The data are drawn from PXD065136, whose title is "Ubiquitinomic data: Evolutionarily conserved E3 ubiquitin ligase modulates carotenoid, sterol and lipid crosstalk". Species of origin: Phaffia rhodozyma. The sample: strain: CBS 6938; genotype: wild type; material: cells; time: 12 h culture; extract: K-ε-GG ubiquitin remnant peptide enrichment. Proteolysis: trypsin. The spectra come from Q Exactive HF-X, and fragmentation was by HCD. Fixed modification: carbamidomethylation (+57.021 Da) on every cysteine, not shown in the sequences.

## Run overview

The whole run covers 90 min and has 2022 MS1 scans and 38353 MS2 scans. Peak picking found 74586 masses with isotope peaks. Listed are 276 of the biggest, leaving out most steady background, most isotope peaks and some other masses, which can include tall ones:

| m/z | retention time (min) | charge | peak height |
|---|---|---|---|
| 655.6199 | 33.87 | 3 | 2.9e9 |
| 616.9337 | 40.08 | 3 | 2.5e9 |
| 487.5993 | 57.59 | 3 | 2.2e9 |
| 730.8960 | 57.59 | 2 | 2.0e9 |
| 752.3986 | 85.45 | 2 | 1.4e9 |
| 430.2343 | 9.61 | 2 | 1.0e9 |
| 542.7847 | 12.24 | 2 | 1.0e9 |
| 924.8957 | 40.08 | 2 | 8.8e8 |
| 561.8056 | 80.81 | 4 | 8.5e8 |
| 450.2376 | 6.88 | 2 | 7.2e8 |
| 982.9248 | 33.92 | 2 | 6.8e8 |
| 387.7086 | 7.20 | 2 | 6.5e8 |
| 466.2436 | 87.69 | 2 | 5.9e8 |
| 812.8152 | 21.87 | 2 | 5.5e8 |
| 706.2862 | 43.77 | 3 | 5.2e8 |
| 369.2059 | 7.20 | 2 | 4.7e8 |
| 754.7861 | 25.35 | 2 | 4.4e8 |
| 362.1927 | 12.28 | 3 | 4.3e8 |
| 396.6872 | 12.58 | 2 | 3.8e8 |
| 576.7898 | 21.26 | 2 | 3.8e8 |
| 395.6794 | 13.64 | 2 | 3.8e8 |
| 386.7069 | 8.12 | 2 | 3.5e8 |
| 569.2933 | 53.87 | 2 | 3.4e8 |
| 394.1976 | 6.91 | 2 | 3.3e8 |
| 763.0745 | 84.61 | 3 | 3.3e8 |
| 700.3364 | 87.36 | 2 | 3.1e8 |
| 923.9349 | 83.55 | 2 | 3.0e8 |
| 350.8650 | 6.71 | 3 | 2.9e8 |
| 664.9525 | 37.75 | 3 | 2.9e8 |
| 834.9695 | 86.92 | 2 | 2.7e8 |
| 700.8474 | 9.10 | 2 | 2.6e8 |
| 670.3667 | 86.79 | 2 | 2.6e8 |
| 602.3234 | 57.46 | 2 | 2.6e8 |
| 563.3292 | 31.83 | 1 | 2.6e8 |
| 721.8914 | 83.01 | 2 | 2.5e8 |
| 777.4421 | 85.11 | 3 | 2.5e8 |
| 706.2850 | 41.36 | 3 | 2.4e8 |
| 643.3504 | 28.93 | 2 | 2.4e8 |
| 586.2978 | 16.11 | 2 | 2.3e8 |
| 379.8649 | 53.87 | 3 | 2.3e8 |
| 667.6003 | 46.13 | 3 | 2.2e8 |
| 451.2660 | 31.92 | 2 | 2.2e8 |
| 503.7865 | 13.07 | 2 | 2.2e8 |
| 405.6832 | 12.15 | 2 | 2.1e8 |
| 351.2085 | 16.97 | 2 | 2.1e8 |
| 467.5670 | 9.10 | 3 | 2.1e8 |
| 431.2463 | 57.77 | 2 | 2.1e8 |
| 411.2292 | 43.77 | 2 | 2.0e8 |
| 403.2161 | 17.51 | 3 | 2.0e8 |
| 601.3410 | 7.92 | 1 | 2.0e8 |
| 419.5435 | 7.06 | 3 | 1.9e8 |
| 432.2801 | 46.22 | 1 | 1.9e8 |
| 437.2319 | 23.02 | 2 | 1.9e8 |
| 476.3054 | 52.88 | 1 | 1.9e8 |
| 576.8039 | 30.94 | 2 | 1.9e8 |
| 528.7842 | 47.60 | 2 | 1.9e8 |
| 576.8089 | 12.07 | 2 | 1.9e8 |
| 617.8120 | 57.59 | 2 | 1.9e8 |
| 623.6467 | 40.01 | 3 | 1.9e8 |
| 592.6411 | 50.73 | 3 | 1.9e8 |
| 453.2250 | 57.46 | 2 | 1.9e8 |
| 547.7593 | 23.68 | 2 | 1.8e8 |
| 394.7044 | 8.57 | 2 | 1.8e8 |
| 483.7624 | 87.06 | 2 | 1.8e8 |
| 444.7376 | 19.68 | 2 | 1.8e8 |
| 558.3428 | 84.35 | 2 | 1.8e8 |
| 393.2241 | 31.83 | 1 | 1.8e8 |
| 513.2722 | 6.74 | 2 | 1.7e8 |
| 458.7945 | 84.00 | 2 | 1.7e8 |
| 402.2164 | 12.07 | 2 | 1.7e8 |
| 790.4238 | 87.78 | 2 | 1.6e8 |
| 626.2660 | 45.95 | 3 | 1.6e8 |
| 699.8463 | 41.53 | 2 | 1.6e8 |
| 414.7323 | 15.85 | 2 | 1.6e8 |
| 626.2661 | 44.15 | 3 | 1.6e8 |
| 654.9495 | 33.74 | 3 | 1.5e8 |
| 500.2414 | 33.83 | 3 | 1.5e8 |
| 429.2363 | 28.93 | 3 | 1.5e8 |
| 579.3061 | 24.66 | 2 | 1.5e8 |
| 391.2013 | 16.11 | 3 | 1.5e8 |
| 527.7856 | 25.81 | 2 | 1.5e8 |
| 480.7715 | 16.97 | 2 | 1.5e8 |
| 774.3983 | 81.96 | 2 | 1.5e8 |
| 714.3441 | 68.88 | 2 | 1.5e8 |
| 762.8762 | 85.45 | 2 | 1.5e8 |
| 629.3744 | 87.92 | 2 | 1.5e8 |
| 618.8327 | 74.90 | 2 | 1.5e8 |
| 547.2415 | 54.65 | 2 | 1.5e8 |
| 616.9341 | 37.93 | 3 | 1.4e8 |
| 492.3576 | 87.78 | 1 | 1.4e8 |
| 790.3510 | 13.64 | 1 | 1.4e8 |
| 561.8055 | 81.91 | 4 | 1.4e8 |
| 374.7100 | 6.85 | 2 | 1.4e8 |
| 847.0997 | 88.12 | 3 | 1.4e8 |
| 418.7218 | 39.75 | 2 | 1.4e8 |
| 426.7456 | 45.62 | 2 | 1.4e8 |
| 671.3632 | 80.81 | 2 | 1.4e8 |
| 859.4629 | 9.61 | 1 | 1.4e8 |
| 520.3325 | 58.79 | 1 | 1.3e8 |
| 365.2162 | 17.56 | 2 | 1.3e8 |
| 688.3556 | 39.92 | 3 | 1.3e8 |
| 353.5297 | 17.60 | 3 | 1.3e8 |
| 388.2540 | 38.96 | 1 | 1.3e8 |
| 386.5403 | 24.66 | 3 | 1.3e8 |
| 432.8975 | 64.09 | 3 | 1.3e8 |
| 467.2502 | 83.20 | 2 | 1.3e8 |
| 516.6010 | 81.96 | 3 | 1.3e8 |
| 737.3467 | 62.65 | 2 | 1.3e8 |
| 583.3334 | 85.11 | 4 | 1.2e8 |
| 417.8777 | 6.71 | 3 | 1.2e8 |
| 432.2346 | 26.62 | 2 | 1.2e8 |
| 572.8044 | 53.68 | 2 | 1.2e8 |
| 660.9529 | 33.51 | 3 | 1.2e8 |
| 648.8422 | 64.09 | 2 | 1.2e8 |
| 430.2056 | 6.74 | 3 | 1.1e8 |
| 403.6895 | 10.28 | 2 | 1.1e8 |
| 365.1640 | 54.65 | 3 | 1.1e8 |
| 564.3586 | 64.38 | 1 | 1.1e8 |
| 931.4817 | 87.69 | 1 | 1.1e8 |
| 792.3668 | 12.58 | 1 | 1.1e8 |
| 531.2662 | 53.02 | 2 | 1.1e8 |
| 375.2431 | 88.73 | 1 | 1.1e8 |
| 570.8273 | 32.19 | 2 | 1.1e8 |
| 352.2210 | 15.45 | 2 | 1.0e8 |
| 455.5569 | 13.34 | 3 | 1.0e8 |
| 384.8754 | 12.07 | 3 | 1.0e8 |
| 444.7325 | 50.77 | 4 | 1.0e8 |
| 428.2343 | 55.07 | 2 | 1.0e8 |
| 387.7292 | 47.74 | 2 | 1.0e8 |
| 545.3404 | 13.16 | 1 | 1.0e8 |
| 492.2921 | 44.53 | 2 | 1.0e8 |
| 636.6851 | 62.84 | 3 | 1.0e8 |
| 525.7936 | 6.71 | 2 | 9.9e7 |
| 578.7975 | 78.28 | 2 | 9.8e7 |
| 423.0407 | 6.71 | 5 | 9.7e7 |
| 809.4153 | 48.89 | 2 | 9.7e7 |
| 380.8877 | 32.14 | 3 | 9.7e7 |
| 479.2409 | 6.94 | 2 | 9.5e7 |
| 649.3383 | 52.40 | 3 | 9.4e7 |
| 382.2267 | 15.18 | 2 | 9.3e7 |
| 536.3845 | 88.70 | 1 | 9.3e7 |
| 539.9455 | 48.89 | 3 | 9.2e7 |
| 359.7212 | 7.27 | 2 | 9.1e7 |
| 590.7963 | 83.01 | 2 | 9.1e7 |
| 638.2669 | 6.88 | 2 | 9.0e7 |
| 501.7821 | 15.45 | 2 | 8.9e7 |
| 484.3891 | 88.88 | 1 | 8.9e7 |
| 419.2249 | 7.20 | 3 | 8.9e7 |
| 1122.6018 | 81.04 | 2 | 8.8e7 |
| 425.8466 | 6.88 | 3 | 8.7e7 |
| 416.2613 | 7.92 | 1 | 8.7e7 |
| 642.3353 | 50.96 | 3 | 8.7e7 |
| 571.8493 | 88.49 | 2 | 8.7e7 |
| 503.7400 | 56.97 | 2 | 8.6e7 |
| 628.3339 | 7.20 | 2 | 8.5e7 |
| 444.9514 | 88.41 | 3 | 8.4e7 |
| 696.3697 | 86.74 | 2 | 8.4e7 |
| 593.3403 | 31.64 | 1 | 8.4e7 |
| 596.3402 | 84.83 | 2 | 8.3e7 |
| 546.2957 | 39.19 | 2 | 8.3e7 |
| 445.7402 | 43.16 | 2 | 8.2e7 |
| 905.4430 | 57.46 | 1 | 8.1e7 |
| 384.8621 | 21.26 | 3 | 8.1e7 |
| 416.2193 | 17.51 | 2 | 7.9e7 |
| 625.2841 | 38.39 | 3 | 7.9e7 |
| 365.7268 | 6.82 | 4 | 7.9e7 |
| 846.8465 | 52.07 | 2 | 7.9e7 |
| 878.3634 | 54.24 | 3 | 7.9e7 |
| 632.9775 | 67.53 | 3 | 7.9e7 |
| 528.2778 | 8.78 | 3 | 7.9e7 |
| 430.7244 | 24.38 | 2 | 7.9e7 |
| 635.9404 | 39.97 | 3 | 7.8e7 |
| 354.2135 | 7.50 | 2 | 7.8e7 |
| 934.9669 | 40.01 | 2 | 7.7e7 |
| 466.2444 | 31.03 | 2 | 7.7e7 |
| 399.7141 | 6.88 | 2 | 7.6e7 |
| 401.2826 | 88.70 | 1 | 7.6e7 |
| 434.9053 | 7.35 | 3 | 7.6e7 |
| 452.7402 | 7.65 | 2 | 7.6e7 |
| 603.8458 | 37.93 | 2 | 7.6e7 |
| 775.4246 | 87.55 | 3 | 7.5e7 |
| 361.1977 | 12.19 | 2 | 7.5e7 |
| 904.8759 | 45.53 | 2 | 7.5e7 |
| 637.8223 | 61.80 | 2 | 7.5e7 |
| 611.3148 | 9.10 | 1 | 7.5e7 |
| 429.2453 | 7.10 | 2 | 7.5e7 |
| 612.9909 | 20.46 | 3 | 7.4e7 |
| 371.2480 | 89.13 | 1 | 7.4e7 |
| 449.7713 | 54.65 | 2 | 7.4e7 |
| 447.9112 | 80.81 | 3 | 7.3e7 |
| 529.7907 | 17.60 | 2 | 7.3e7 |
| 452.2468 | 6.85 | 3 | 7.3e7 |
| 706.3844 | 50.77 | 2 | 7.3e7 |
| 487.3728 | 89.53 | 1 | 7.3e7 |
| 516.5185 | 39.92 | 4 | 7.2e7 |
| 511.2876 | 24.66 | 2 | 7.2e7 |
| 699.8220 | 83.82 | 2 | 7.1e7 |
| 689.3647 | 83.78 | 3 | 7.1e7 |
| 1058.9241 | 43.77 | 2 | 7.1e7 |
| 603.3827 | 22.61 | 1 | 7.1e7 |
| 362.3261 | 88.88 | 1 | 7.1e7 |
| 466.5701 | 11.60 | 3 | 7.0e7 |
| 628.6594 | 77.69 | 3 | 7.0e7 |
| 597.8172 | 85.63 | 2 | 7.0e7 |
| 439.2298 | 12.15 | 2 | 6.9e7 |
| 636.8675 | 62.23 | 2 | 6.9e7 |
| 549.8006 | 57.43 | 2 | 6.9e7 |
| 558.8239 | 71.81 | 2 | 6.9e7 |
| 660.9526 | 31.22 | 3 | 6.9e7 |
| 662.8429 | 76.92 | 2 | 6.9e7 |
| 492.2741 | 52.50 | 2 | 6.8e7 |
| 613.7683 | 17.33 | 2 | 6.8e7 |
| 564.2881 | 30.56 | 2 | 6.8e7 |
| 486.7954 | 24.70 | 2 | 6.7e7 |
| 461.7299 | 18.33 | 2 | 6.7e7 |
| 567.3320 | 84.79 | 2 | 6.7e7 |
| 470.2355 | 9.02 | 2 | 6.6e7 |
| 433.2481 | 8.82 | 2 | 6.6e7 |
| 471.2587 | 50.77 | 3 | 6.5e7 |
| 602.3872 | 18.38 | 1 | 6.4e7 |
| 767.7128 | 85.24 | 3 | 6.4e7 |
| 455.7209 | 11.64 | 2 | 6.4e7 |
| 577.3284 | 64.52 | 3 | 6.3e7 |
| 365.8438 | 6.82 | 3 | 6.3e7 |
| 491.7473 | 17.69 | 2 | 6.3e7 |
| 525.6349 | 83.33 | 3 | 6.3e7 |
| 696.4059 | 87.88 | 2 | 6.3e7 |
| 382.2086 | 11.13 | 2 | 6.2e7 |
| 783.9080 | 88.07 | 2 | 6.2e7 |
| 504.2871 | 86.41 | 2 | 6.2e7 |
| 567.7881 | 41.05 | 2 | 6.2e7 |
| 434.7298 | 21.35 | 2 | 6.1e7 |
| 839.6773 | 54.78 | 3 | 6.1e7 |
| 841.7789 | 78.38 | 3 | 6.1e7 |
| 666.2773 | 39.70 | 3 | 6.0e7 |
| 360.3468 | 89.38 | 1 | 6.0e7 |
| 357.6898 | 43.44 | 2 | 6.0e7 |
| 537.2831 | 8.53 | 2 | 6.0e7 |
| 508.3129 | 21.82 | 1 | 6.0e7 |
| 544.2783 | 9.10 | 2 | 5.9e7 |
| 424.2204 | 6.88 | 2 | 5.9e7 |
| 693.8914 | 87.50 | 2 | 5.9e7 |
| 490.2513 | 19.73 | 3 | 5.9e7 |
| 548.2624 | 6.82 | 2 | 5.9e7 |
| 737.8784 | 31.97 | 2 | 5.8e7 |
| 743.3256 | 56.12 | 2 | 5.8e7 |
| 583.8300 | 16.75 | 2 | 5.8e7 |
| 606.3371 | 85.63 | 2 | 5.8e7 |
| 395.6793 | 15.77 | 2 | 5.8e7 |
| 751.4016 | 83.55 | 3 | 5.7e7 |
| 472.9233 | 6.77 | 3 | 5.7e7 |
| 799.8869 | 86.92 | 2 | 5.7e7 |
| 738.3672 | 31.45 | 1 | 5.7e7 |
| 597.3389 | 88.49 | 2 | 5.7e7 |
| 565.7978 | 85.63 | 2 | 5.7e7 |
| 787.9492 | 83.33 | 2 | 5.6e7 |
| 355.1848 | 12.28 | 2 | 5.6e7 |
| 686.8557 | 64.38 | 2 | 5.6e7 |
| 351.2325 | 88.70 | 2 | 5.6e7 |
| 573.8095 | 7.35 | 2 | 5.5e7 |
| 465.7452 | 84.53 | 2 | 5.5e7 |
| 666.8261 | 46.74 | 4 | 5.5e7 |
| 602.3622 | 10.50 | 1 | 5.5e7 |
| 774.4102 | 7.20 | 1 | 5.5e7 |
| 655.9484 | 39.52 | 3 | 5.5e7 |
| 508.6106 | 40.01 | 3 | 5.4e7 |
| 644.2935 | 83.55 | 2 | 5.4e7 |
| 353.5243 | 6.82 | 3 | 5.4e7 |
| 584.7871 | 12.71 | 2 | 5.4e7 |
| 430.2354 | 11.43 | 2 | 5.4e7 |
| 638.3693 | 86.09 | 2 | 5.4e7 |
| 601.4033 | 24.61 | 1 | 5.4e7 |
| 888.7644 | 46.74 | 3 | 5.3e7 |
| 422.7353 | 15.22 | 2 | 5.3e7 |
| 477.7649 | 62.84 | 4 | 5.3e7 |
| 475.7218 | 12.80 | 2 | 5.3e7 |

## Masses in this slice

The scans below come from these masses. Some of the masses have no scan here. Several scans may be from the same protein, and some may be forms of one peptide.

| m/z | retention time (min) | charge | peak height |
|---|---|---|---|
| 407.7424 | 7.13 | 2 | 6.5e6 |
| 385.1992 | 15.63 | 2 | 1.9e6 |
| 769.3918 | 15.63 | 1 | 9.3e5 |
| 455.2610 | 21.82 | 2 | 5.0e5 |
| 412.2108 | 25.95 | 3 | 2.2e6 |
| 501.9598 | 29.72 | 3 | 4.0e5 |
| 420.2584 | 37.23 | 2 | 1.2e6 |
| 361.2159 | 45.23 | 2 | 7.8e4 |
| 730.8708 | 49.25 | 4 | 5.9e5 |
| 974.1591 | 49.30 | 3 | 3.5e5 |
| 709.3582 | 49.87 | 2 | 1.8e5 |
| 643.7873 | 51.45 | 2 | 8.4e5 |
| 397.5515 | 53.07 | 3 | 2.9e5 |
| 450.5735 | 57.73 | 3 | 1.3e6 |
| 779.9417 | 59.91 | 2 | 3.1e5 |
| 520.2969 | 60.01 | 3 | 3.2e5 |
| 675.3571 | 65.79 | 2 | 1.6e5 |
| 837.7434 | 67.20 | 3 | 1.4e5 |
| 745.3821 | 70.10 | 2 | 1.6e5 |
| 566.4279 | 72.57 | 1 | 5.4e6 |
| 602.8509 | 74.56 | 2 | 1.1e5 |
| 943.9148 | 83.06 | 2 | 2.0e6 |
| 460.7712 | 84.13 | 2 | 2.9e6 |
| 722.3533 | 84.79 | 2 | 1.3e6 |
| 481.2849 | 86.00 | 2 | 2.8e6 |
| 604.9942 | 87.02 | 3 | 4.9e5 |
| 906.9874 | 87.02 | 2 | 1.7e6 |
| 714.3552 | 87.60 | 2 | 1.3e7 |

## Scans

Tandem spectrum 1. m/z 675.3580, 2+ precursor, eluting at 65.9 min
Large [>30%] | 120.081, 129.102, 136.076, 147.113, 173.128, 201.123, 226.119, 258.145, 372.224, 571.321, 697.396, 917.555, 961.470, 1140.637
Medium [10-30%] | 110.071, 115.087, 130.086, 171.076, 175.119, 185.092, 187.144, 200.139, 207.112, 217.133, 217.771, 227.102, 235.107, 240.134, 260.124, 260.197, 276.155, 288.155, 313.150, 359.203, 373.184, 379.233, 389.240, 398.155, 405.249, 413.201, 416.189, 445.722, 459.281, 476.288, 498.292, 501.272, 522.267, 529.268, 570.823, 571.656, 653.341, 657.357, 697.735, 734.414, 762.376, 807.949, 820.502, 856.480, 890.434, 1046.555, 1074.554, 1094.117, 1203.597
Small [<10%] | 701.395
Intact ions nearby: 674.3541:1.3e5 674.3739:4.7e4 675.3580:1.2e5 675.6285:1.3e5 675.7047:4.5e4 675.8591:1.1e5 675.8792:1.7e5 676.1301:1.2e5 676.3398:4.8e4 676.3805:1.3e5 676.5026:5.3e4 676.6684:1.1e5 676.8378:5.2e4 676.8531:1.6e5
Identified fragments:
147.113 y(1) +K
276.155 y(2) +E
389.240 y(3) +L
373.184 b(3) +TRD
762.376 b(6) +LFE
890.434 b(7) +Q
445.722 b(7)++
961.470 b(8) +A
1074.554 b(9) +L
1203.597 b(10) +E
129.102 y(1)-H2O
130.086 y(1)-NH3
258.145 y(2)-H2O
529.268 b(9)-NH3++
1046.555 a(9)
120.081 immonium F
Best candidate: TRDLFEQALEK, 99%
From: Pre-mRNA-splicing factor SYF1 (A0A0F7SJC8, Phaffia rhodozyma)

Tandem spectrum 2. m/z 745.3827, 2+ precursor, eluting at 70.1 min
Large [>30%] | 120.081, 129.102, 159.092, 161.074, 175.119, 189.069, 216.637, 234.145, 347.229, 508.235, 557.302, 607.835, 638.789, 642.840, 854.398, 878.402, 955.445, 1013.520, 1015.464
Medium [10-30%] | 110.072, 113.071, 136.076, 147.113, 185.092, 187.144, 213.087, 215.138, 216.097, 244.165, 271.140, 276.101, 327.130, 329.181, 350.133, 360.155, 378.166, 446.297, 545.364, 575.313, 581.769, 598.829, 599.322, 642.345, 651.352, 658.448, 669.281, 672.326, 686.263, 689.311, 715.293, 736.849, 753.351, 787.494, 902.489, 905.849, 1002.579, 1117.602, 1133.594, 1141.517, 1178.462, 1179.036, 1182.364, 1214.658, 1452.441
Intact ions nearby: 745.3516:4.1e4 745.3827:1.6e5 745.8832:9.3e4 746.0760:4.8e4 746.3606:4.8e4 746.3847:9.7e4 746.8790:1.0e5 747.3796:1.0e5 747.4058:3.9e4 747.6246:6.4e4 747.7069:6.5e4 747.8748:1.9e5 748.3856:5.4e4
Identified fragments:
147.113 y(1) +K
234.145 y(2) +S
347.229 y(3) +L
446.297 y(4) +V
545.364 y(5) +V
658.448 y(6) +I
787.494 y(7) +E
1002.579 y(9) +NT
1117.602 y(10) +D
1214.658 y(11) +P
607.835 y(11)++
651.352 y(12)++ +S
189.069 b(2) +GM
276.101 b(3) +S
129.102 y(1)-H2O
598.829 y(11)-H2O++
599.322 y(11)-NH3++
642.345 y(12)-H2O++
642.840 y(12)-NH3++
161.074 a(2)
327.130 PDN internal
Best candidate: GMSPDNTEIVVLSK, 99%
From: Cofilin (A0A0F7SWB3, Phaffia rhodozyma)

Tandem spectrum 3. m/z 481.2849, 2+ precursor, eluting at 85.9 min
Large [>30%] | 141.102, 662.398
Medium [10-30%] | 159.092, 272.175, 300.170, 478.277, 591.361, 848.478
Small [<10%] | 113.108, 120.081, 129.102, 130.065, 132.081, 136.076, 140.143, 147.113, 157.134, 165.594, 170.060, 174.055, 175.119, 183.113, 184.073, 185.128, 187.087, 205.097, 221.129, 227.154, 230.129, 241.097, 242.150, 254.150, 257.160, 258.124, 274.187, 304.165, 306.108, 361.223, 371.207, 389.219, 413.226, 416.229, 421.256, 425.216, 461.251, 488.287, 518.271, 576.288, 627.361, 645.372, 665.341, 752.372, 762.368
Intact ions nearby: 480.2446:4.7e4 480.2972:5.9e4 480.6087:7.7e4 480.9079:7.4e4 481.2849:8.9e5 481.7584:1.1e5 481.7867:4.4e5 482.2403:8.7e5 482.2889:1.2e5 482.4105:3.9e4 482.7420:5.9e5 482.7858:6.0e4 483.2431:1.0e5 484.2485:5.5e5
Identified fragments:
175.119 y(1) +R
274.187 y(2) +V
421.256 y(3) +F
478.277 y(4) +G
591.361 y(5) +I
662.398 y(6) +A
848.478 y(7) +W
300.170 b(2) +IW
371.207 b(3) +A
257.160 y(2)-NH3
461.251 y(4)-NH3
645.372 y(6)-NH3
416.229 y(7)-NH3++
272.175 a(2)
157.134 AI-CO internal
185.128 AI internal
205.097 GF internal
230.129 WA-CO internal
242.150 AIG internal
258.124 WA internal
304.165 GFV internal
389.219 AIGF internal
120.081 immonium F
159.092 immonium W
Best candidate: IWAIGFVR, 99%
From: Uncharacterized conserved protein (A0A0F7SUH5, Phaffia rhodozyma)

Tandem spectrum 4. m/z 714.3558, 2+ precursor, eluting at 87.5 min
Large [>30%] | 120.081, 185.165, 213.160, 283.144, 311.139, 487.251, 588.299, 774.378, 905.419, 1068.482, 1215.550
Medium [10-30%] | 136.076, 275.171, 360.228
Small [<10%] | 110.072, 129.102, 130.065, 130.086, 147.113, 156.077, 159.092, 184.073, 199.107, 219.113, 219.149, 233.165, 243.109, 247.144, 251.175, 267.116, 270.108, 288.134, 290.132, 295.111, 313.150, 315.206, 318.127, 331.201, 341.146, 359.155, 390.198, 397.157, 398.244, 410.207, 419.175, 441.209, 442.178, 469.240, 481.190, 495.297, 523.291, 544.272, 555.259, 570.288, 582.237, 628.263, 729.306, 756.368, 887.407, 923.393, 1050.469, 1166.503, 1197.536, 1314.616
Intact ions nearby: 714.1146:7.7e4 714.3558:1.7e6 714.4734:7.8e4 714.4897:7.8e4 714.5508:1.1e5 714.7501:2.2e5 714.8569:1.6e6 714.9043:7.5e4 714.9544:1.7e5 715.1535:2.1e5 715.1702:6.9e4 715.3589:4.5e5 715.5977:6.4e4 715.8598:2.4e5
Identified fragments:
147.113 y(1) +K
275.171 y(3) +GA
390.198 y(4) +D
487.251 y(5) +P
588.299 y(6) +T
774.378 y(7) +W
905.419 y(8) +M
1068.482 y(9) +Y
1215.550 y(10) +F
1314.616 y(11) +V
213.160 b(2) +LV
360.228 b(3) +F
523.291 b(4) +Y
129.102 y(1)-H2O
130.086 y(1)-NH3
469.240 y(5)-H2O
570.288 y(6)-H2O
756.368 y(7)-H2O
887.407 y(8)-H2O
1050.469 y(9)-H2O
1197.536 y(10)-H2O
185.165 a(2)
495.297 a(4)
199.107 TP internal
219.149 VF-CO internal
247.144 VF internal
267.116 YM-CO internal
270.108 PDG internal
283.144 FY-CO internal
288.134 WT internal
290.132 MW-CO internal
295.111 YM internal
311.139 FY internal
318.127 MW internal
341.146 PDGA internal
410.207 VFY internal
419.175 MWT internal
442.178 FYM internal
481.190 YMW internal
582.237 YMWT internal
628.263 FYMW internal
120.081 immonium F
136.076 immonium Y
159.092 immonium W
Best candidate: LVFYMWTPDGAK, 99%
From: Cofilin (A0A0F7SWB3, Phaffia rhodozyma)

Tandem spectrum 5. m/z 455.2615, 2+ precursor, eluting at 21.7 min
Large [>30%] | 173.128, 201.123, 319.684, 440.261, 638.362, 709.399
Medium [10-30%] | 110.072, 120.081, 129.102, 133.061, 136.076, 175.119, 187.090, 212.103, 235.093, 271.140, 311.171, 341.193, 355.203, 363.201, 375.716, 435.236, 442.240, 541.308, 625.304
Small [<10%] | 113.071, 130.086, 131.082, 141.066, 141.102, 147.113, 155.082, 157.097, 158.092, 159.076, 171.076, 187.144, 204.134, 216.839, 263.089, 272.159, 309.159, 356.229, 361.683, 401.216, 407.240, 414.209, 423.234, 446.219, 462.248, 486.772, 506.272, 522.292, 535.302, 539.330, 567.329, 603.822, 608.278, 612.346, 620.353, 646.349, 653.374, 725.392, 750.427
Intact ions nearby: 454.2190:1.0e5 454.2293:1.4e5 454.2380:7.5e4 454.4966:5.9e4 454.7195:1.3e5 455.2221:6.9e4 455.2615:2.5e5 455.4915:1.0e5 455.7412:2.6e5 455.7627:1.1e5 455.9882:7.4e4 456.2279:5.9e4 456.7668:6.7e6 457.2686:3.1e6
Identified fragments:
147.113 y(1) +K
204.134 y(2) +G
341.193 y(3) +H
541.308 y(5) +SL
638.362 y(6) +P
319.684 y(6)++
709.399 y(7) +A
355.203 y(7)++
201.123 b(2) +SL
272.159 b(3) +A
129.102 y(1)-H2O
130.086 y(1)-NH3
620.353 y(6)-H2O
311.171 y(6)-NH3++
173.128 a(2)
435.236 PSLH internal
110.072 immonium H
Best candidate: SLAPSLHGK, 99%
From: Pre-mRNA-splicing factor SYF1 (A0A0F7SJC8, Phaffia rhodozyma)

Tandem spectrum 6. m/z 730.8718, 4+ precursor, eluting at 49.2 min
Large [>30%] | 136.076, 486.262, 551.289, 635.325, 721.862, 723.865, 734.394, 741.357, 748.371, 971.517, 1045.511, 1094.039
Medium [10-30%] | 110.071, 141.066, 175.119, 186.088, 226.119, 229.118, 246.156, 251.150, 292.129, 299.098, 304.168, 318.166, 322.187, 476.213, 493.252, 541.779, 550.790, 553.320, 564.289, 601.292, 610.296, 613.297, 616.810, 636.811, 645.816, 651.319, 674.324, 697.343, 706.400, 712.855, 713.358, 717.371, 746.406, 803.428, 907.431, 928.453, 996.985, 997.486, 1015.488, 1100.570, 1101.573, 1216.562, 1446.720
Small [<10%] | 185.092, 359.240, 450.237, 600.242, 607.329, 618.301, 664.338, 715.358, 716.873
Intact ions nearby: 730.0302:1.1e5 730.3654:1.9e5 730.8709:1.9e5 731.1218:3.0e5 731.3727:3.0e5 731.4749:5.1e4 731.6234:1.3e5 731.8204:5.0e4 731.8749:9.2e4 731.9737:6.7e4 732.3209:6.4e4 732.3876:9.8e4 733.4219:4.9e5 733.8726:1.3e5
Identified fragments:
175.119 y(1) +R
746.406 y(6)
803.428 y(7) +G
971.517 y(9) +PA
486.262 y(9)++
1446.720 y(13)
723.865 y(13)++
996.985 y(18)++
1045.511 y(19)++ +P
697.343 y(19)+++
1094.039 y(20)++ +P
251.150 b(2) +LH
322.187 b(3) +A
564.289 b(5) +QN
635.325 b(6) +A
318.166 b(6)++
734.394 b(7) +V
541.779 y(10)-NH3++
715.358 y(13)-NH3++
618.301 b(6)-NH3
717.371 b(7)-NH3
1015.488 b(19)-NH3++
607.329 a(6)
706.400 a(7)
185.092 PS internal
186.088 NA internal
226.119 QP internal
292.129 YQ internal
450.237 PPPSA internal
476.213 YQPS internal
613.297 PPPSAY internal
110.071 immonium H
136.076 immonium Y
997.486 y(18)++ isotope
Best candidate: LHAQNAVPPPSAYQPSYQPAGPSHHLR, 99%
From: Surf4-domain-containing protein (A0A0F7SYE4, Phaffia rhodozyma)

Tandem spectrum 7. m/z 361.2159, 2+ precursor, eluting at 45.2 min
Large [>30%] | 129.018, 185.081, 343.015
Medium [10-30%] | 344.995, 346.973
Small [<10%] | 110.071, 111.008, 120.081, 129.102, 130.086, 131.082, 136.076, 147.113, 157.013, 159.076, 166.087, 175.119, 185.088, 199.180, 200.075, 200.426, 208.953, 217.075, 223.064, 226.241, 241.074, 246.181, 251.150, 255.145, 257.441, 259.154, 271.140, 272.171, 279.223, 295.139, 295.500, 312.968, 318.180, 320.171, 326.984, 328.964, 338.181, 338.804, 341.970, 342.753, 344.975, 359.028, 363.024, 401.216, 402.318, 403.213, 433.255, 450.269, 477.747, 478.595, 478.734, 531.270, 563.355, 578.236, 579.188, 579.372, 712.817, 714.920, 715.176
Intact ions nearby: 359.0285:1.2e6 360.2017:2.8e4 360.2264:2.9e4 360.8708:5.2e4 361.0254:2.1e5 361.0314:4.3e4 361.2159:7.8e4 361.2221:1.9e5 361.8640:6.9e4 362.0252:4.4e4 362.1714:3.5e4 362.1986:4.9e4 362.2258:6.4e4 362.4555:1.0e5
Identified fragments:
147.113 y(1) +K
246.181 y(2) +V
450.269 y(4) +GF
563.355 y(5) +L
159.076 b(2) +SA
129.102 y(1)-H2O
130.086 y(1)-NH3
131.082 a(2)
120.081 immonium F
Best candidate: SALGFVK, 90%
From: Uncharacterized conserved protein (A0A0F7SUH5, Phaffia rhodozyma)

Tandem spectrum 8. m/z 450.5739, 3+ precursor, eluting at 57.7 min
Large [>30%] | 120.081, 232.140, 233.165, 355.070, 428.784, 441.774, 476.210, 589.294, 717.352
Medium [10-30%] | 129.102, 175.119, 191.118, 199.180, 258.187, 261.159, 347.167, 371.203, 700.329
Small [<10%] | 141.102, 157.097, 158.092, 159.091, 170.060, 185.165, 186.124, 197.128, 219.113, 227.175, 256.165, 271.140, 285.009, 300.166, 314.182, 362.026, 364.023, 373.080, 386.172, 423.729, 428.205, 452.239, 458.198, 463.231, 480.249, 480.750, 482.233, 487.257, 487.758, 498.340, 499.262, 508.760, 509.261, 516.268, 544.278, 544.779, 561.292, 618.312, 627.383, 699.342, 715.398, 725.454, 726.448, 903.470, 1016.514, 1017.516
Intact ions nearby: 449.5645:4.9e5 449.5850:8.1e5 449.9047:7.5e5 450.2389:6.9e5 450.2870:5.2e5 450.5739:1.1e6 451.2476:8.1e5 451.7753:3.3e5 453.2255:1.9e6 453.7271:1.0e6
Identified fragments: no assignments
Best candidate: unassigned

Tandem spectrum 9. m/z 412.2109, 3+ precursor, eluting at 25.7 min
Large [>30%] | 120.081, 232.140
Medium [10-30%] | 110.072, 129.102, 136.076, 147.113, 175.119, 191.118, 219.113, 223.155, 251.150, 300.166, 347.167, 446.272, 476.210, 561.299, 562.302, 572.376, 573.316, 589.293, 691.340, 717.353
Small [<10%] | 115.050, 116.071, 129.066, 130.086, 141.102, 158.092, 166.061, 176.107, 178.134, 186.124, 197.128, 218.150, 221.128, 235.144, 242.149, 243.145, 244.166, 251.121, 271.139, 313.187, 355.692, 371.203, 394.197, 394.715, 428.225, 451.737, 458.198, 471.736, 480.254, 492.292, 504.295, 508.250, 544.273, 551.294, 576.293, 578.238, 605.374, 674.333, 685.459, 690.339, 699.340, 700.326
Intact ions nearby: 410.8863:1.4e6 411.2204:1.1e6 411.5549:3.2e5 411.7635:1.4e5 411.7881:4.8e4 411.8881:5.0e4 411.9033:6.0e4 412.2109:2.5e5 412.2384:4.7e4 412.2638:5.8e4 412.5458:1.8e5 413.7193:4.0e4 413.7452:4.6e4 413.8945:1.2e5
Identified fragments: no assignments
Best candidate: none found

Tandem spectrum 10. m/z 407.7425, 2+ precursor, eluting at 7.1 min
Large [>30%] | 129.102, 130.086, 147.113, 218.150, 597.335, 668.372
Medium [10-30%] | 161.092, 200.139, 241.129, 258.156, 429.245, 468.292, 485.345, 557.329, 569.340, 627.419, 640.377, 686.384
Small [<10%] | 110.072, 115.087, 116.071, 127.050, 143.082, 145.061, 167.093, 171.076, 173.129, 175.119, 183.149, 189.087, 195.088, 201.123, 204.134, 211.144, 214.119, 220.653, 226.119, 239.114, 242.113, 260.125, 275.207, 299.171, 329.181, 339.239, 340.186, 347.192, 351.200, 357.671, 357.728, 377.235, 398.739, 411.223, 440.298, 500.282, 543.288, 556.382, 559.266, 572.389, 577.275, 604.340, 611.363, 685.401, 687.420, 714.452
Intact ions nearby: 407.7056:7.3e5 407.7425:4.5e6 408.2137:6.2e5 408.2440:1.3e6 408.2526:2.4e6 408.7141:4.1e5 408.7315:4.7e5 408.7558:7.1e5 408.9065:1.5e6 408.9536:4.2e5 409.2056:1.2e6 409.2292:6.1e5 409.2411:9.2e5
Identified fragments:
147.113 y(1) +K
218.150 y(2) +A
347.192 y(3) +E
557.329 y(5) +PI
258.156 b(2) +TR
468.292 b(4) +PI
597.335 b(5) +E
299.171 b(5)++
668.372 b(6) +A
129.102 y(1)-H2O
130.086 y(1)-NH3
200.139 y(2)-H2O
201.123 y(2)-NH3
329.181 y(3)-H2O
241.129 b(2)-NH3
440.298 a(4)
569.340 a(5)
640.377 a(6)
398.739 parent-H2O++
183.149 PI-CO internal
211.144 PI internal
340.186 PIE internal
411.223 PIEA internal
Best candidate: TRPIEAK, 55%
From: Uncharacterized conserved protein (A0A0F7SUH5, Phaffia rhodozyma), if the peptide is right

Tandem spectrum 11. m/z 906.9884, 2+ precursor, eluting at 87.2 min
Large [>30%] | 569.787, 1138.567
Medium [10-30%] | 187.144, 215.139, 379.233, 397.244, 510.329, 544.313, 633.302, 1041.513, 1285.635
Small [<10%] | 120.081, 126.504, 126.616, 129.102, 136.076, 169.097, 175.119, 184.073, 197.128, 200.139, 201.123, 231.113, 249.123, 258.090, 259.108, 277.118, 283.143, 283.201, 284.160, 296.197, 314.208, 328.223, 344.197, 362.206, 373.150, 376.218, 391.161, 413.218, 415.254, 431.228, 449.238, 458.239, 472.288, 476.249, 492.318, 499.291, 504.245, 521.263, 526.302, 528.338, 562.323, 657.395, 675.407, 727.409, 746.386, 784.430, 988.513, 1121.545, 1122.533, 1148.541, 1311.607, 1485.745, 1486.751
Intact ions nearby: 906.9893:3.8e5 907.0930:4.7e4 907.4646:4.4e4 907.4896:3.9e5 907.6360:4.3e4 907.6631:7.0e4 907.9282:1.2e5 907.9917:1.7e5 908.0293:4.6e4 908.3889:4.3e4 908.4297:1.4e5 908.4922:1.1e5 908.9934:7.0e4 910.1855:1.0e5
Identified fragments:
175.119 y(1) +R
472.288 y(4) +PSL
727.409 y(7) +PSA
784.430 y(8) +G
1041.513 y(10) +PC
521.263 y(10)++
1138.567 y(11) +P
569.787 y(11)++
1285.635 y(12) +F
1485.745 y(14) +SL
215.139 b(2) +TI
328.223 b(3) +I
415.254 b(4) +S
528.338 b(5) +L
675.407 b(6) +F
526.302 y(5)-NH3
1121.545 y(11)-NH3
197.128 b(2)-H2O
397.244 b(4)-H2O
510.329 b(5)-H2O
657.395 b(6)-H2O
187.144 a(2)
169.097 AP internal
201.123 IS internal
258.090 PC internal
296.197 IIS-H2O internal
314.208 IIS internal
120.081 immonium F
1486.751 y(14) isotope
Best candidate: TIISLFPPCGPSAPSLR, 99%
From: Uncharacterized conserved protein (A0A0F7SUH5, Phaffia rhodozyma)
Probably co-isolated: EFNIYCELLPCTQK (2+), giving b(2) 277.118, y(3) 376.218, b(3) 391.161, b(4) 504.245, y(5) 633.302, y(6) 746.386, y(8) 988.513, y(9) 1148.541, y(10) 1311.607

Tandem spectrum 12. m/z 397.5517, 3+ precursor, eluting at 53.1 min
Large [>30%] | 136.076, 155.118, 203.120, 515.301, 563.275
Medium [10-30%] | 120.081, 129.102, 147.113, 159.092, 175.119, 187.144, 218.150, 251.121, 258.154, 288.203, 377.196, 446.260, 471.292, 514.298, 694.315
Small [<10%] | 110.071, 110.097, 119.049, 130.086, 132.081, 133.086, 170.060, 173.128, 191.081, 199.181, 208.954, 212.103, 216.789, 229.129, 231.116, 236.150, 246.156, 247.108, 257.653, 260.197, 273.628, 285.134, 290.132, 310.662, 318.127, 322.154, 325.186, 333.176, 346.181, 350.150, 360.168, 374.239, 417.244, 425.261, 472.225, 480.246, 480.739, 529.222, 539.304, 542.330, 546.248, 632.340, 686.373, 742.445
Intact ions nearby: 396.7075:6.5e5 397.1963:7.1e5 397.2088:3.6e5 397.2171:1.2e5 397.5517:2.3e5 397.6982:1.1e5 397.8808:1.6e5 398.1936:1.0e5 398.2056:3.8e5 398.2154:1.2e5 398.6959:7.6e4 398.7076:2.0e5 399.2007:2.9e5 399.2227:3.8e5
Identified fragments: no assignments
Best candidate: unassigned

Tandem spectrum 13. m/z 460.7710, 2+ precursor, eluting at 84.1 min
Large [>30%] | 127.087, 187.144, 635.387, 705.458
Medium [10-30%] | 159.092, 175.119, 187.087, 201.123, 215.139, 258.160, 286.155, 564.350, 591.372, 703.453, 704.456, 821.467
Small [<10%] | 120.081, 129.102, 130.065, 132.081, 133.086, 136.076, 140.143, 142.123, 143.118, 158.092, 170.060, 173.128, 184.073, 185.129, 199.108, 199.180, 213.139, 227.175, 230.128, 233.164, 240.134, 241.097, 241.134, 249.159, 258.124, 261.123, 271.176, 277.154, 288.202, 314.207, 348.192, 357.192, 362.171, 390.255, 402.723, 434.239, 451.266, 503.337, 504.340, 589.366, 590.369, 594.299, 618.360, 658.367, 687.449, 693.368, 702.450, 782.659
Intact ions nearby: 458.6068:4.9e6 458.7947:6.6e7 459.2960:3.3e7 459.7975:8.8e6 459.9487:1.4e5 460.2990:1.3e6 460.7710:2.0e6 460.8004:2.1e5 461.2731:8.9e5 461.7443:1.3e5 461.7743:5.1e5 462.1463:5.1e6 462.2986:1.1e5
Identified fragments:
175.119 y(1) +R
288.202 y(2) +L
451.266 y(3) +Y
564.350 y(4) +L
635.387 y(5) +A
821.467 y(6) +W
286.155 b(2) +VW
357.192 b(3) +A
158.092 y(1)-NH3
271.176 y(2)-NH3
434.239 y(3)-NH3
618.360 y(5)-NH3
402.723 y(6)-NH3++
258.160 a(2)
185.129 AL internal
230.128 WA-CO internal
249.159 LY-CO internal
258.124 WA internal
277.154 LY internal
348.192 ALY internal
136.076 immonium Y
159.092 immonium W
Best candidate: VWALYLR, 99%
From: Pre-mRNA-splicing factor SYF1 (A0A0F7SJC8, Phaffia rhodozyma)

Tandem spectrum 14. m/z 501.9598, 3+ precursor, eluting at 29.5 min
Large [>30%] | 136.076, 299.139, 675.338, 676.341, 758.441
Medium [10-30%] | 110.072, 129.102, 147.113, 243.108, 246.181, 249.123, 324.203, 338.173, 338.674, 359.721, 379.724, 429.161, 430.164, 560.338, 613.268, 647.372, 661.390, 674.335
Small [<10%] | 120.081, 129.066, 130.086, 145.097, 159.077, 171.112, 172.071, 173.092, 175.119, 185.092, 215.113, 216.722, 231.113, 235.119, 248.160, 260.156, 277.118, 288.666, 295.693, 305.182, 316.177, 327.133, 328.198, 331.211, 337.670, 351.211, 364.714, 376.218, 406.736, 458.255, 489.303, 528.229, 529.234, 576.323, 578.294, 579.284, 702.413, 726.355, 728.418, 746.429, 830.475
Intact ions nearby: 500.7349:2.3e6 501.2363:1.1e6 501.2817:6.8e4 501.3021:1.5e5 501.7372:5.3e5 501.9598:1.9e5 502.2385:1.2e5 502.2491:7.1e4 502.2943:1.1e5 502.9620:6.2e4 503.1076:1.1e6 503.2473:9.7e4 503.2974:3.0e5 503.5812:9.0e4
Identified fragments:
147.113 y(1) +K
305.182 y(3) +SA
376.218 y(4) +A
489.303 y(5) +L
560.338 y(6) +A
661.390 y(7) +T
758.441 y(8) +P
379.724 y(8)++
235.119 b(2) +HP
576.323 b(4) +VK[GG]
288.666 b(4)++
746.429 b(6) +VA
129.102 y(1)-H2O
130.086 y(1)-NH3
316.177 b(3)-H2O
728.418 b(6)-H2O
364.714 b(6)-H2O++
110.072 immonium H
Best candidate: HPVK[GG]VAPTALASAK, 99%
From: Vacuolar calcium ion transporter (A0A0F7SJ93, Phaffia rhodozyma)

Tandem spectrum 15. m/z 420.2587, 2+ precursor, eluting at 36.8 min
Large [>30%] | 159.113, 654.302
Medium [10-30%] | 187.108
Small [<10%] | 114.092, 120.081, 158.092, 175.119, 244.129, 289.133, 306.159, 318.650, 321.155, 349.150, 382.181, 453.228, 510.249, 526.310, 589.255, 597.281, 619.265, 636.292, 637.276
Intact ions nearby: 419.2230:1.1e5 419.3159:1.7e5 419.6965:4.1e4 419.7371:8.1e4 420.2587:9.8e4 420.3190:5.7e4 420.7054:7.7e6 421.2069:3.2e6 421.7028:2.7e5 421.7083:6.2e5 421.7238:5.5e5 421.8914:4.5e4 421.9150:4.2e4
Identified fragments:
175.119 y(1) +R
526.310 y(4) +HLT
158.092 y(1)-NH3
Best candidate: SLIHLTR, 90%
From: Uncharacterized conserved protein (A0A0F7SUH5, Phaffia rhodozyma)
Probably co-isolated: SVGSGFMR (2+), giving b(2) 187.108, b(3) 244.129, y(2) 306.159, y(3) 453.228, y(4) 510.249, y(5) 597.281, y(6) 654.302

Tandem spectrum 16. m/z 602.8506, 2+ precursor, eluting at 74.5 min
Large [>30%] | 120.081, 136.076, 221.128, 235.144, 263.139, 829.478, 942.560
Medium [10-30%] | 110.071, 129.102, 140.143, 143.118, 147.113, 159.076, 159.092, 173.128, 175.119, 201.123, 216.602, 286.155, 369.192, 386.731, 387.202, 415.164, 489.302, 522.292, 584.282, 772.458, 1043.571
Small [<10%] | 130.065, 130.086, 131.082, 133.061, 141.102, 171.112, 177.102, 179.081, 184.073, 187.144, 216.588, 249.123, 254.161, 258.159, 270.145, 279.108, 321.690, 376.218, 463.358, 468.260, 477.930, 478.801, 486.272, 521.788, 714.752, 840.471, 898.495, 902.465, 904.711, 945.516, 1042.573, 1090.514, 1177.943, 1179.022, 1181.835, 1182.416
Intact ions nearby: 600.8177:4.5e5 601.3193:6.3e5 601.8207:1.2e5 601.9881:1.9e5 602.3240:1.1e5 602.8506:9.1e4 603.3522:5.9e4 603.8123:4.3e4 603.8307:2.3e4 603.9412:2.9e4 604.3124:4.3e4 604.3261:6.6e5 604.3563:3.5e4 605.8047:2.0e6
Identified fragments:
147.113 y(1) +K
489.302 y(5)
772.458 y(8) +PSV
386.731 y(8)++
942.560 y(10) +LG
263.139 b(2) +YV
376.218 b(3) +L
829.478 b(8)
129.102 y(1)-H2O
130.086 y(1)-NH3
235.144 a(2)
136.076 immonium Y
Best candidate: YVLGPSVLAGTK, 99%
From: Pre-mRNA-splicing factor SYF1 (A0A0F7SJC8, Phaffia rhodozyma)

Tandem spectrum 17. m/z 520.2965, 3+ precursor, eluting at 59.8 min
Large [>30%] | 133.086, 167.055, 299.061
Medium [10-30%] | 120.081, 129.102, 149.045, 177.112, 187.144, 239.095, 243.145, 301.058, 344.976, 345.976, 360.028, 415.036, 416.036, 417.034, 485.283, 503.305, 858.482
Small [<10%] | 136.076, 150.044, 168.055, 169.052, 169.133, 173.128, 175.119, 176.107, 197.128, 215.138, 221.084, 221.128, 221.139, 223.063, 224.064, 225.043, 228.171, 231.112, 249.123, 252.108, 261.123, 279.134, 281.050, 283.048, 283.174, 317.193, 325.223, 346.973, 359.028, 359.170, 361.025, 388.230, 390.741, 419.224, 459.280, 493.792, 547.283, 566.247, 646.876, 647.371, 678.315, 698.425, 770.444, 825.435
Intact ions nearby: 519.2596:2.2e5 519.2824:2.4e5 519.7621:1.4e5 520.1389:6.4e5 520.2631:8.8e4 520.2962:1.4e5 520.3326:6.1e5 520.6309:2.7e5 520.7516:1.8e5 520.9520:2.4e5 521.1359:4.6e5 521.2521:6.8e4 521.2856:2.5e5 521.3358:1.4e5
Identified fragments:
175.119 y(1) +R
317.193 y(3) +AA
388.230 y(4) +A
485.283 y(5) +P
243.145 y(5)++
858.482 y(8) +PYL
493.792 y(9)++ +K
249.123 b(2) +FT
647.371 y(12)-NH3++
231.112 b(2)-H2O
359.170 b(3)-H2O
221.128 a(2)
120.081 immonium F
136.076 immonium Y
Best candidate: FTQPVKPYLPAAAR, 99%
From: Surf4-domain-containing protein (A0A0F7SYE4, Phaffia rhodozyma)

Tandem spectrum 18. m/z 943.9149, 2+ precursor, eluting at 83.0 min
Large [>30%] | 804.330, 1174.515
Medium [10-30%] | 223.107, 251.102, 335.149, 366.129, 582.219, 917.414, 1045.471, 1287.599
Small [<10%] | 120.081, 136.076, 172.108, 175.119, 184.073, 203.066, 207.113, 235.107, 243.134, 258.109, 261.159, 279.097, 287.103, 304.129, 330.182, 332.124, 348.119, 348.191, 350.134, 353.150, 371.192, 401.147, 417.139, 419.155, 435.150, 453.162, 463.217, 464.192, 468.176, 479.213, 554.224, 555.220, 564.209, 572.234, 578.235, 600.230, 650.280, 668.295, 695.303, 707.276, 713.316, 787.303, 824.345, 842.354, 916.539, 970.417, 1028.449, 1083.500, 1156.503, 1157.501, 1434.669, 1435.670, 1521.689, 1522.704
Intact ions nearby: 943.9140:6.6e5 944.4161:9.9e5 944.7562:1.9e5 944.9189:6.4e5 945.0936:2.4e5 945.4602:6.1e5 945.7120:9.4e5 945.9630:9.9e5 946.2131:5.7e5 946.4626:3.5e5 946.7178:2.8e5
Identified fragments:
175.119 y(1) +R
335.149 y(2) +C
464.192 y(3) +E
578.235 y(4) +N
707.276 y(5) +E
804.330 y(6) +P
917.414 y(7) +L
1045.471 y(8) +Q
1174.515 y(9) +E
1287.599 y(10) +I
1434.669 y(11) +F
1521.689 y(12) +S
251.102 b(2) +SY
366.129 b(3) +D
453.162 b(4) +S
600.230 b(5) +F
713.316 b(6) +I
842.354 b(7) +E
970.417 b(8) +Q
1083.500 b(9) +L
787.303 y(6)-NH3
1028.449 y(8)-NH3
1156.503 y(9)-H2O
348.119 b(3)-H2O
435.150 b(4)-H2O
582.219 b(5)-H2O
695.303 b(6)-H2O
824.345 b(7)-H2O
223.107 a(2)
572.234 a(5)
203.066 DS internal
207.113 SF-CO internal
235.107 SF internal
243.134 IE internal
258.109 EQ internal
261.159 FI internal
279.097 YD internal
330.182 SFI-H2O internal
332.124 DSF-H2O internal
348.191 SFI internal
350.134 DSF internal
371.192 IEQ internal
463.217 DSFI internal
120.081 immonium F
136.076 immonium Y
1157.501 y(9)-H2O isotope
1435.670 y(11) isotope
1522.704 y(12) isotope
Best candidate: SYDSFIEQLPENECR, 99%
From: Cofilin (A0A0F7SWB3, Phaffia rhodozyma)

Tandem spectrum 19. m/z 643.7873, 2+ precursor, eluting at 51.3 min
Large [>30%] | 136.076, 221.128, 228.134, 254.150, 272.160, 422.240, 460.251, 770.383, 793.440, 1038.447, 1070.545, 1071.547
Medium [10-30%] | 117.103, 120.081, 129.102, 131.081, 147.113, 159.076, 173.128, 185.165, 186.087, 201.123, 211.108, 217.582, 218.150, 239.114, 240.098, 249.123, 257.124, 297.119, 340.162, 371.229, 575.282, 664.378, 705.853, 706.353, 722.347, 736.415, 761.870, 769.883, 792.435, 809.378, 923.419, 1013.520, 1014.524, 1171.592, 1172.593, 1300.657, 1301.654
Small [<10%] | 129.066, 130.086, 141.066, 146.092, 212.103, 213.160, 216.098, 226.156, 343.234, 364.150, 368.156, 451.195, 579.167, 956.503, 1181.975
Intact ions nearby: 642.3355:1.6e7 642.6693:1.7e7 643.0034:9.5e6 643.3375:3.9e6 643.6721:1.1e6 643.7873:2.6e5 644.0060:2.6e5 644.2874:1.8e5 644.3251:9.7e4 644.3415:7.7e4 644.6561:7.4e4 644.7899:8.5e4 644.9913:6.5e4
Identified fragments:
460.251 y(4)
575.282 y(5) +D
722.347 y(6) +F
809.378 y(7) +S
923.419 y(8) +N
1038.447 y(9) +D
249.123 b(2) +TF
364.150 b(3) +D
221.128 a(2)
120.081 immonium F
Best candidate: TFDNSFDPSTR, 99%
From: Peripheral-type benzodiazepine receptor and related proteins (A0A0F7SUU3, Phaffia rhodozyma)

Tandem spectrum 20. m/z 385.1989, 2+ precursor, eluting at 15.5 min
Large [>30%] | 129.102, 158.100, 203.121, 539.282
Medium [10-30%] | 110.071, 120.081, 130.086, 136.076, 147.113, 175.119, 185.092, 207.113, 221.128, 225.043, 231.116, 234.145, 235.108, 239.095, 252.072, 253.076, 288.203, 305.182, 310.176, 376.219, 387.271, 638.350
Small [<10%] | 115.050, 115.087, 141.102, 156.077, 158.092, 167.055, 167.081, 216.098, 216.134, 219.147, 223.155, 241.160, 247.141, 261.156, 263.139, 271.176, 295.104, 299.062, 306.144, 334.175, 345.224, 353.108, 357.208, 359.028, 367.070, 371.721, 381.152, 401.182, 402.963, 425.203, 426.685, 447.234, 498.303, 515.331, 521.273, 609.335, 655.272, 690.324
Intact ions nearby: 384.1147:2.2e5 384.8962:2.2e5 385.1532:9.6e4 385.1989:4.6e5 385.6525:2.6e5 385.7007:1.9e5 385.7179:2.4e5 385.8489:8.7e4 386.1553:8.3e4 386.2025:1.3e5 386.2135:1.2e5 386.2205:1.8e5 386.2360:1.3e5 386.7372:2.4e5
Identified fragments:
147.113 y(1) +K
234.145 y(2) +S
305.182 y(3) +A
376.219 y(4) +A
539.282 y(5) +Y
638.350 y(6) +V
231.116 b(2) +MV
129.102 y(1)-H2O
130.086 y(1)-NH3
216.134 y(2)-H2O
521.273 y(5)-H2O
203.121 a(2)
207.113 YA-CO internal
235.108 YA internal
263.139 VY internal
306.144 YAA internal
334.175 VYA internal
136.076 immonium Y
Best candidate: MVYAASK, 99%
From: Cofilin (A0A0F7SWB3, Phaffia rhodozyma)

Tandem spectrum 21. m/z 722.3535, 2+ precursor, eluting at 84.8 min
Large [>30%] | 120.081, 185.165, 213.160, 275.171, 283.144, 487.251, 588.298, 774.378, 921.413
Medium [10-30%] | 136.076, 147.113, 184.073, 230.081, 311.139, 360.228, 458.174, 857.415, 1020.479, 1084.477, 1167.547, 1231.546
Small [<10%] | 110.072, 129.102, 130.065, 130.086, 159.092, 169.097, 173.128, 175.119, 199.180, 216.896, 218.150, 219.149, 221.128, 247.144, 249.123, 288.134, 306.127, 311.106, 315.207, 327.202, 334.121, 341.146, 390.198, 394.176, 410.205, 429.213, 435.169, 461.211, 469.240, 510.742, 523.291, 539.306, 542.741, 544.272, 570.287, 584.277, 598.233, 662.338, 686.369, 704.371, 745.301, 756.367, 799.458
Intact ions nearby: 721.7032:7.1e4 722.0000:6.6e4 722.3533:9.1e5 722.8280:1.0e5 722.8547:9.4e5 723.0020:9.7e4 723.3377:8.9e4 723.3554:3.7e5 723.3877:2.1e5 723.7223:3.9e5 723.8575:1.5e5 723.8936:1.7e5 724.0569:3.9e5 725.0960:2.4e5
Compared with scan 4, the neutral mass is about 16.00 Da heavier. Recurring here: that scan's b(3), b(4), y(1), y(3), y(4), y(5), y(6) and y(7). Shifted by that mass: scan 4's y(8) to 921.413, y(9) to 1084.477, y(10) to 1231.546.
Identified fragments:
147.113 y(1) +K
218.150 y(2) +A
275.171 y(3) +G
390.198 y(4) +D
487.251 y(5) +P
588.298 y(6) +T
774.378 y(7) +W
921.413 y(8) +M[Oxidation]
461.211 y(8)++
1084.477 y(9) +Y
542.741 y(9)++
1231.546 y(10) +F
213.160 b(2) +LV
360.228 b(3) +F
523.291 b(4) +Y
129.102 y(1)-H2O
130.086 y(1)-NH3
469.240 y(5)-H2O
570.287 y(6)-H2O
756.367 y(7)-H2O
857.415 y(8)-CH4SO
429.213 y(8)-CH4SO++
1020.479 y(9)-CH4SO
510.742 y(9)-CH4SO++
1167.547 y(10)-CH4SO
185.165 a(2)
219.149 VF-CO internal
247.144 VF internal
283.144 FY-CO internal
288.134 WT internal
306.127 M[Oxidation]W-CO internal
311.106 YM[Oxidation] internal
311.139 FY internal
334.121 M[Oxidation]W internal
341.146 PDGA internal
410.205 VFY internal
435.169 M[Oxidation]WT internal
458.174 FYM[Oxidation] internal
598.233 YM[Oxidation]WT internal
120.081 immonium F
136.076 immonium Y
159.092 immonium W
Best candidate: LVFYM[Oxidation]WTPDGAK, 99%
From: Cofilin (A0A0F7SWB3, Phaffia rhodozyma)

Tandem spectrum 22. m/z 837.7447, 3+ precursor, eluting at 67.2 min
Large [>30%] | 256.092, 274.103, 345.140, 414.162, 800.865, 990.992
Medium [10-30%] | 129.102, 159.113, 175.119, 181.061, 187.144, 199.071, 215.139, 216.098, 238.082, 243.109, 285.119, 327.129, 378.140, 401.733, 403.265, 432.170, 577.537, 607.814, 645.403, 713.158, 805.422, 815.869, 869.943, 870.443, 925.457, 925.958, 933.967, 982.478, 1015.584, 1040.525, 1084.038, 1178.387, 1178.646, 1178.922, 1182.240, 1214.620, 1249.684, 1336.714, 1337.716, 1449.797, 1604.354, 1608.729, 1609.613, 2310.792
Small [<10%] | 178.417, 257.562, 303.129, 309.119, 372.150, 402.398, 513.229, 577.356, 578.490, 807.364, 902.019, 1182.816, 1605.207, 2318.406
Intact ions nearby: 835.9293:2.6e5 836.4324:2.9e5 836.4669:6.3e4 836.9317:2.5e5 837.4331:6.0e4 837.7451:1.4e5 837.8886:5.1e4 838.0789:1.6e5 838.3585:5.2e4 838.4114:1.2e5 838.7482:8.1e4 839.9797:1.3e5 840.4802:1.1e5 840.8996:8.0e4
Identified fragments:
403.265 y(4)
645.403 y(5) +K[GG]
1015.584 y(8) +QEL
1178.646 y(9) +Y
1249.684 y(10) +A
1336.714 y(11) +S
1449.797 y(12) +L
805.422 y(13)++ +C
869.943 y(14)++ +E
933.967 y(15)++ +Q
990.992 y(16)++ +N
1040.525 y(17)++ +V
1084.038 y(18)++ +S
274.103 b(3) +[Acetyl]-SSG
345.140 b(4) +A
432.170 b(5) +S
129.102 y(1)-H2O
925.457 y(15)-NH3++
982.478 y(16)-NH3++
199.071 b(2)-H2O
256.092 b(3)-H2O
327.129 b(4)-H2O
414.162 b(5)-H2O
513.229 b(6)-H2O
216.098 SGA internal
243.109 NQ internal
303.129 SGAS internal
372.150 NQE internal
870.443 y(14)++ isotope
925.958 y(15)-NH3++ isotope
1337.716 y(11) isotope
Best candidate: [Acetyl]-SSGASVNQECLSAYQELK[GG]AGKK, 95%
From: Cofilin (A0A0F7SWB3, Phaffia rhodozyma)

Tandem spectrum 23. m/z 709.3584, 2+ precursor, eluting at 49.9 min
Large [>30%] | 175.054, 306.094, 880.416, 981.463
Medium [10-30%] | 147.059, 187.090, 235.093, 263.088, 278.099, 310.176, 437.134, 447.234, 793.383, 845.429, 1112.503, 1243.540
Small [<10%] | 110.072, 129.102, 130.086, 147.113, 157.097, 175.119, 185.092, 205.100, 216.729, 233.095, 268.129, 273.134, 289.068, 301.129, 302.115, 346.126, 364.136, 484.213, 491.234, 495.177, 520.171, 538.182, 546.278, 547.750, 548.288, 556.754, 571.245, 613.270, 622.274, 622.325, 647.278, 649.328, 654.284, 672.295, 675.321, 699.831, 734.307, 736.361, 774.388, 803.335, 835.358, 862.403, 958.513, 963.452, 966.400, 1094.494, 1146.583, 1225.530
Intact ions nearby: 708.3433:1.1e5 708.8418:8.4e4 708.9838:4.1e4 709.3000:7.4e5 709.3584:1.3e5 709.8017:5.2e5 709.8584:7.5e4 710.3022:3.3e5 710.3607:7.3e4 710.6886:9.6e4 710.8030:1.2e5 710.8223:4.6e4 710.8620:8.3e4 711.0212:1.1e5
Identified fragments: no assignments
Best candidate: none found

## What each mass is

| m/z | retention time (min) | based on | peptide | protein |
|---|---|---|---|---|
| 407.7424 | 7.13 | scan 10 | TRPIEAK (uncertain) | Uncharacterized conserved protein (A0A0F7SUH5), if the peptide is right |
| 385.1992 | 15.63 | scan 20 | MVYAASK | Cofilin (A0A0F7SWB3) |
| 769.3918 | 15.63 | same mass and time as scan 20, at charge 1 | MVYAASK | Cofilin (A0A0F7SWB3) |
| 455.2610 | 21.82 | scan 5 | SLAPSLHGK | Pre-mRNA-splicing factor SYF1 (A0A0F7SJC8) |
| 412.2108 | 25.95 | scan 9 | unassigned | - |
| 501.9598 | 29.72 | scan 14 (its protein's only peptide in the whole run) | HPVK[GG]VAPTALASAK | Vacuolar calcium ion transporter (A0A0F7SJ93) (rests on one peptide) |
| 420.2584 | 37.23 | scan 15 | SLIHLTR | Uncharacterized conserved protein (A0A0F7SUH5) |
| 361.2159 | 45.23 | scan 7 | SALGFVK | Uncharacterized conserved protein (A0A0F7SUH5) |
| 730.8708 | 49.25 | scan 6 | LHAQNAVPPPSAYQPSYQPAGPSHHLR | Surf4-domain-containing protein (A0A0F7SYE4) |
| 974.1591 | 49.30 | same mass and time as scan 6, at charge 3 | LHAQNAVPPPSAYQPSYQPAGPSHHLR | Surf4-domain-containing protein (A0A0F7SYE4) |
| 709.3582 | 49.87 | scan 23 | unassigned | - |
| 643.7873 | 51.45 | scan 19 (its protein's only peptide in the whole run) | TFDNSFDPSTR | Peripheral-type benzodiazepine receptor and related proteins (A0A0F7SUU3) (rests on one peptide) |
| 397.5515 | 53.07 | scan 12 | unassigned | - |
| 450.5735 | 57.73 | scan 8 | unassigned | - |
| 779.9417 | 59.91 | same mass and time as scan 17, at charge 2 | FTQPVKPYLPAAAR | Surf4-domain-containing protein (A0A0F7SYE4) |
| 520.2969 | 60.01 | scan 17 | FTQPVKPYLPAAAR | Surf4-domain-containing protein (A0A0F7SYE4) |
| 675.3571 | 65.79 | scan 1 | TRDLFEQALEK | Pre-mRNA-splicing factor SYF1 (A0A0F7SJC8) |
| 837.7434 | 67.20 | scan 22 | [Acetyl]-SSGASVNQECLSAYQELK[GG]AGKK | Cofilin (A0A0F7SWB3) |
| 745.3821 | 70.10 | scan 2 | GMSPDNTEIVVLSK | Cofilin (A0A0F7SWB3) |
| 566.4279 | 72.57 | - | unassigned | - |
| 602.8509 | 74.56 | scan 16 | YVLGPSVLAGTK | Pre-mRNA-splicing factor SYF1 (A0A0F7SJC8) |
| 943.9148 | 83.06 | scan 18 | SYDSFIEQLPENECR | Cofilin (A0A0F7SWB3) |
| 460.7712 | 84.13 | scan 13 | VWALYLR | Pre-mRNA-splicing factor SYF1 (A0A0F7SJC8) |
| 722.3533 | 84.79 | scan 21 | LVFYM[Oxidation]WTPDGAK | Cofilin (A0A0F7SWB3) |
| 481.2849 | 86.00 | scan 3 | IWAIGFVR | Uncharacterized conserved protein (A0A0F7SUH5) |
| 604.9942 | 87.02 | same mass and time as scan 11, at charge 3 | TIISLFPPCGPSAPSLR | Uncharacterized conserved protein (A0A0F7SUH5) |
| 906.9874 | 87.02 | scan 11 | TIISLFPPCGPSAPSLR | Uncharacterized conserved protein (A0A0F7SUH5) |
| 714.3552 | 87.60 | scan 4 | LVFYMWTPDGAK | Cofilin (A0A0F7SWB3) |

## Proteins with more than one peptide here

- Scans 1, 5, 13 and 16: 4 peptides of Pre-mRNA-splicing factor SYF1 (A0A0F7SJC8, Phaffia rhodozyma). These scans cover residues 120-131, 220-235 and 767-777 of its 1015 residues.
- Scans 2, 4, 18, 20, 21 and 22: 5 peptides of Cofilin (A0A0F7SWB3, Phaffia rhodozyma). These scans cover residues 2-23, 30-43, 48-62, 80-91 and 96-102 of its 136 residues.
- Scans 3, 7, 11 and 15: 4 peptides of Uncharacterized conserved protein (A0A0F7SUH5, Phaffia rhodozyma). These scans cover residues 139-162, 246-253 and 996-1002 of its 1370 residues. Scan 10 may belong here too.
- Scans 6 and 17: 2 peptides of Surf4-domain-containing protein (A0A0F7SYE4, Phaffia rhodozyma). These scans cover residues 14-40 and 76-89 of its 330 residues.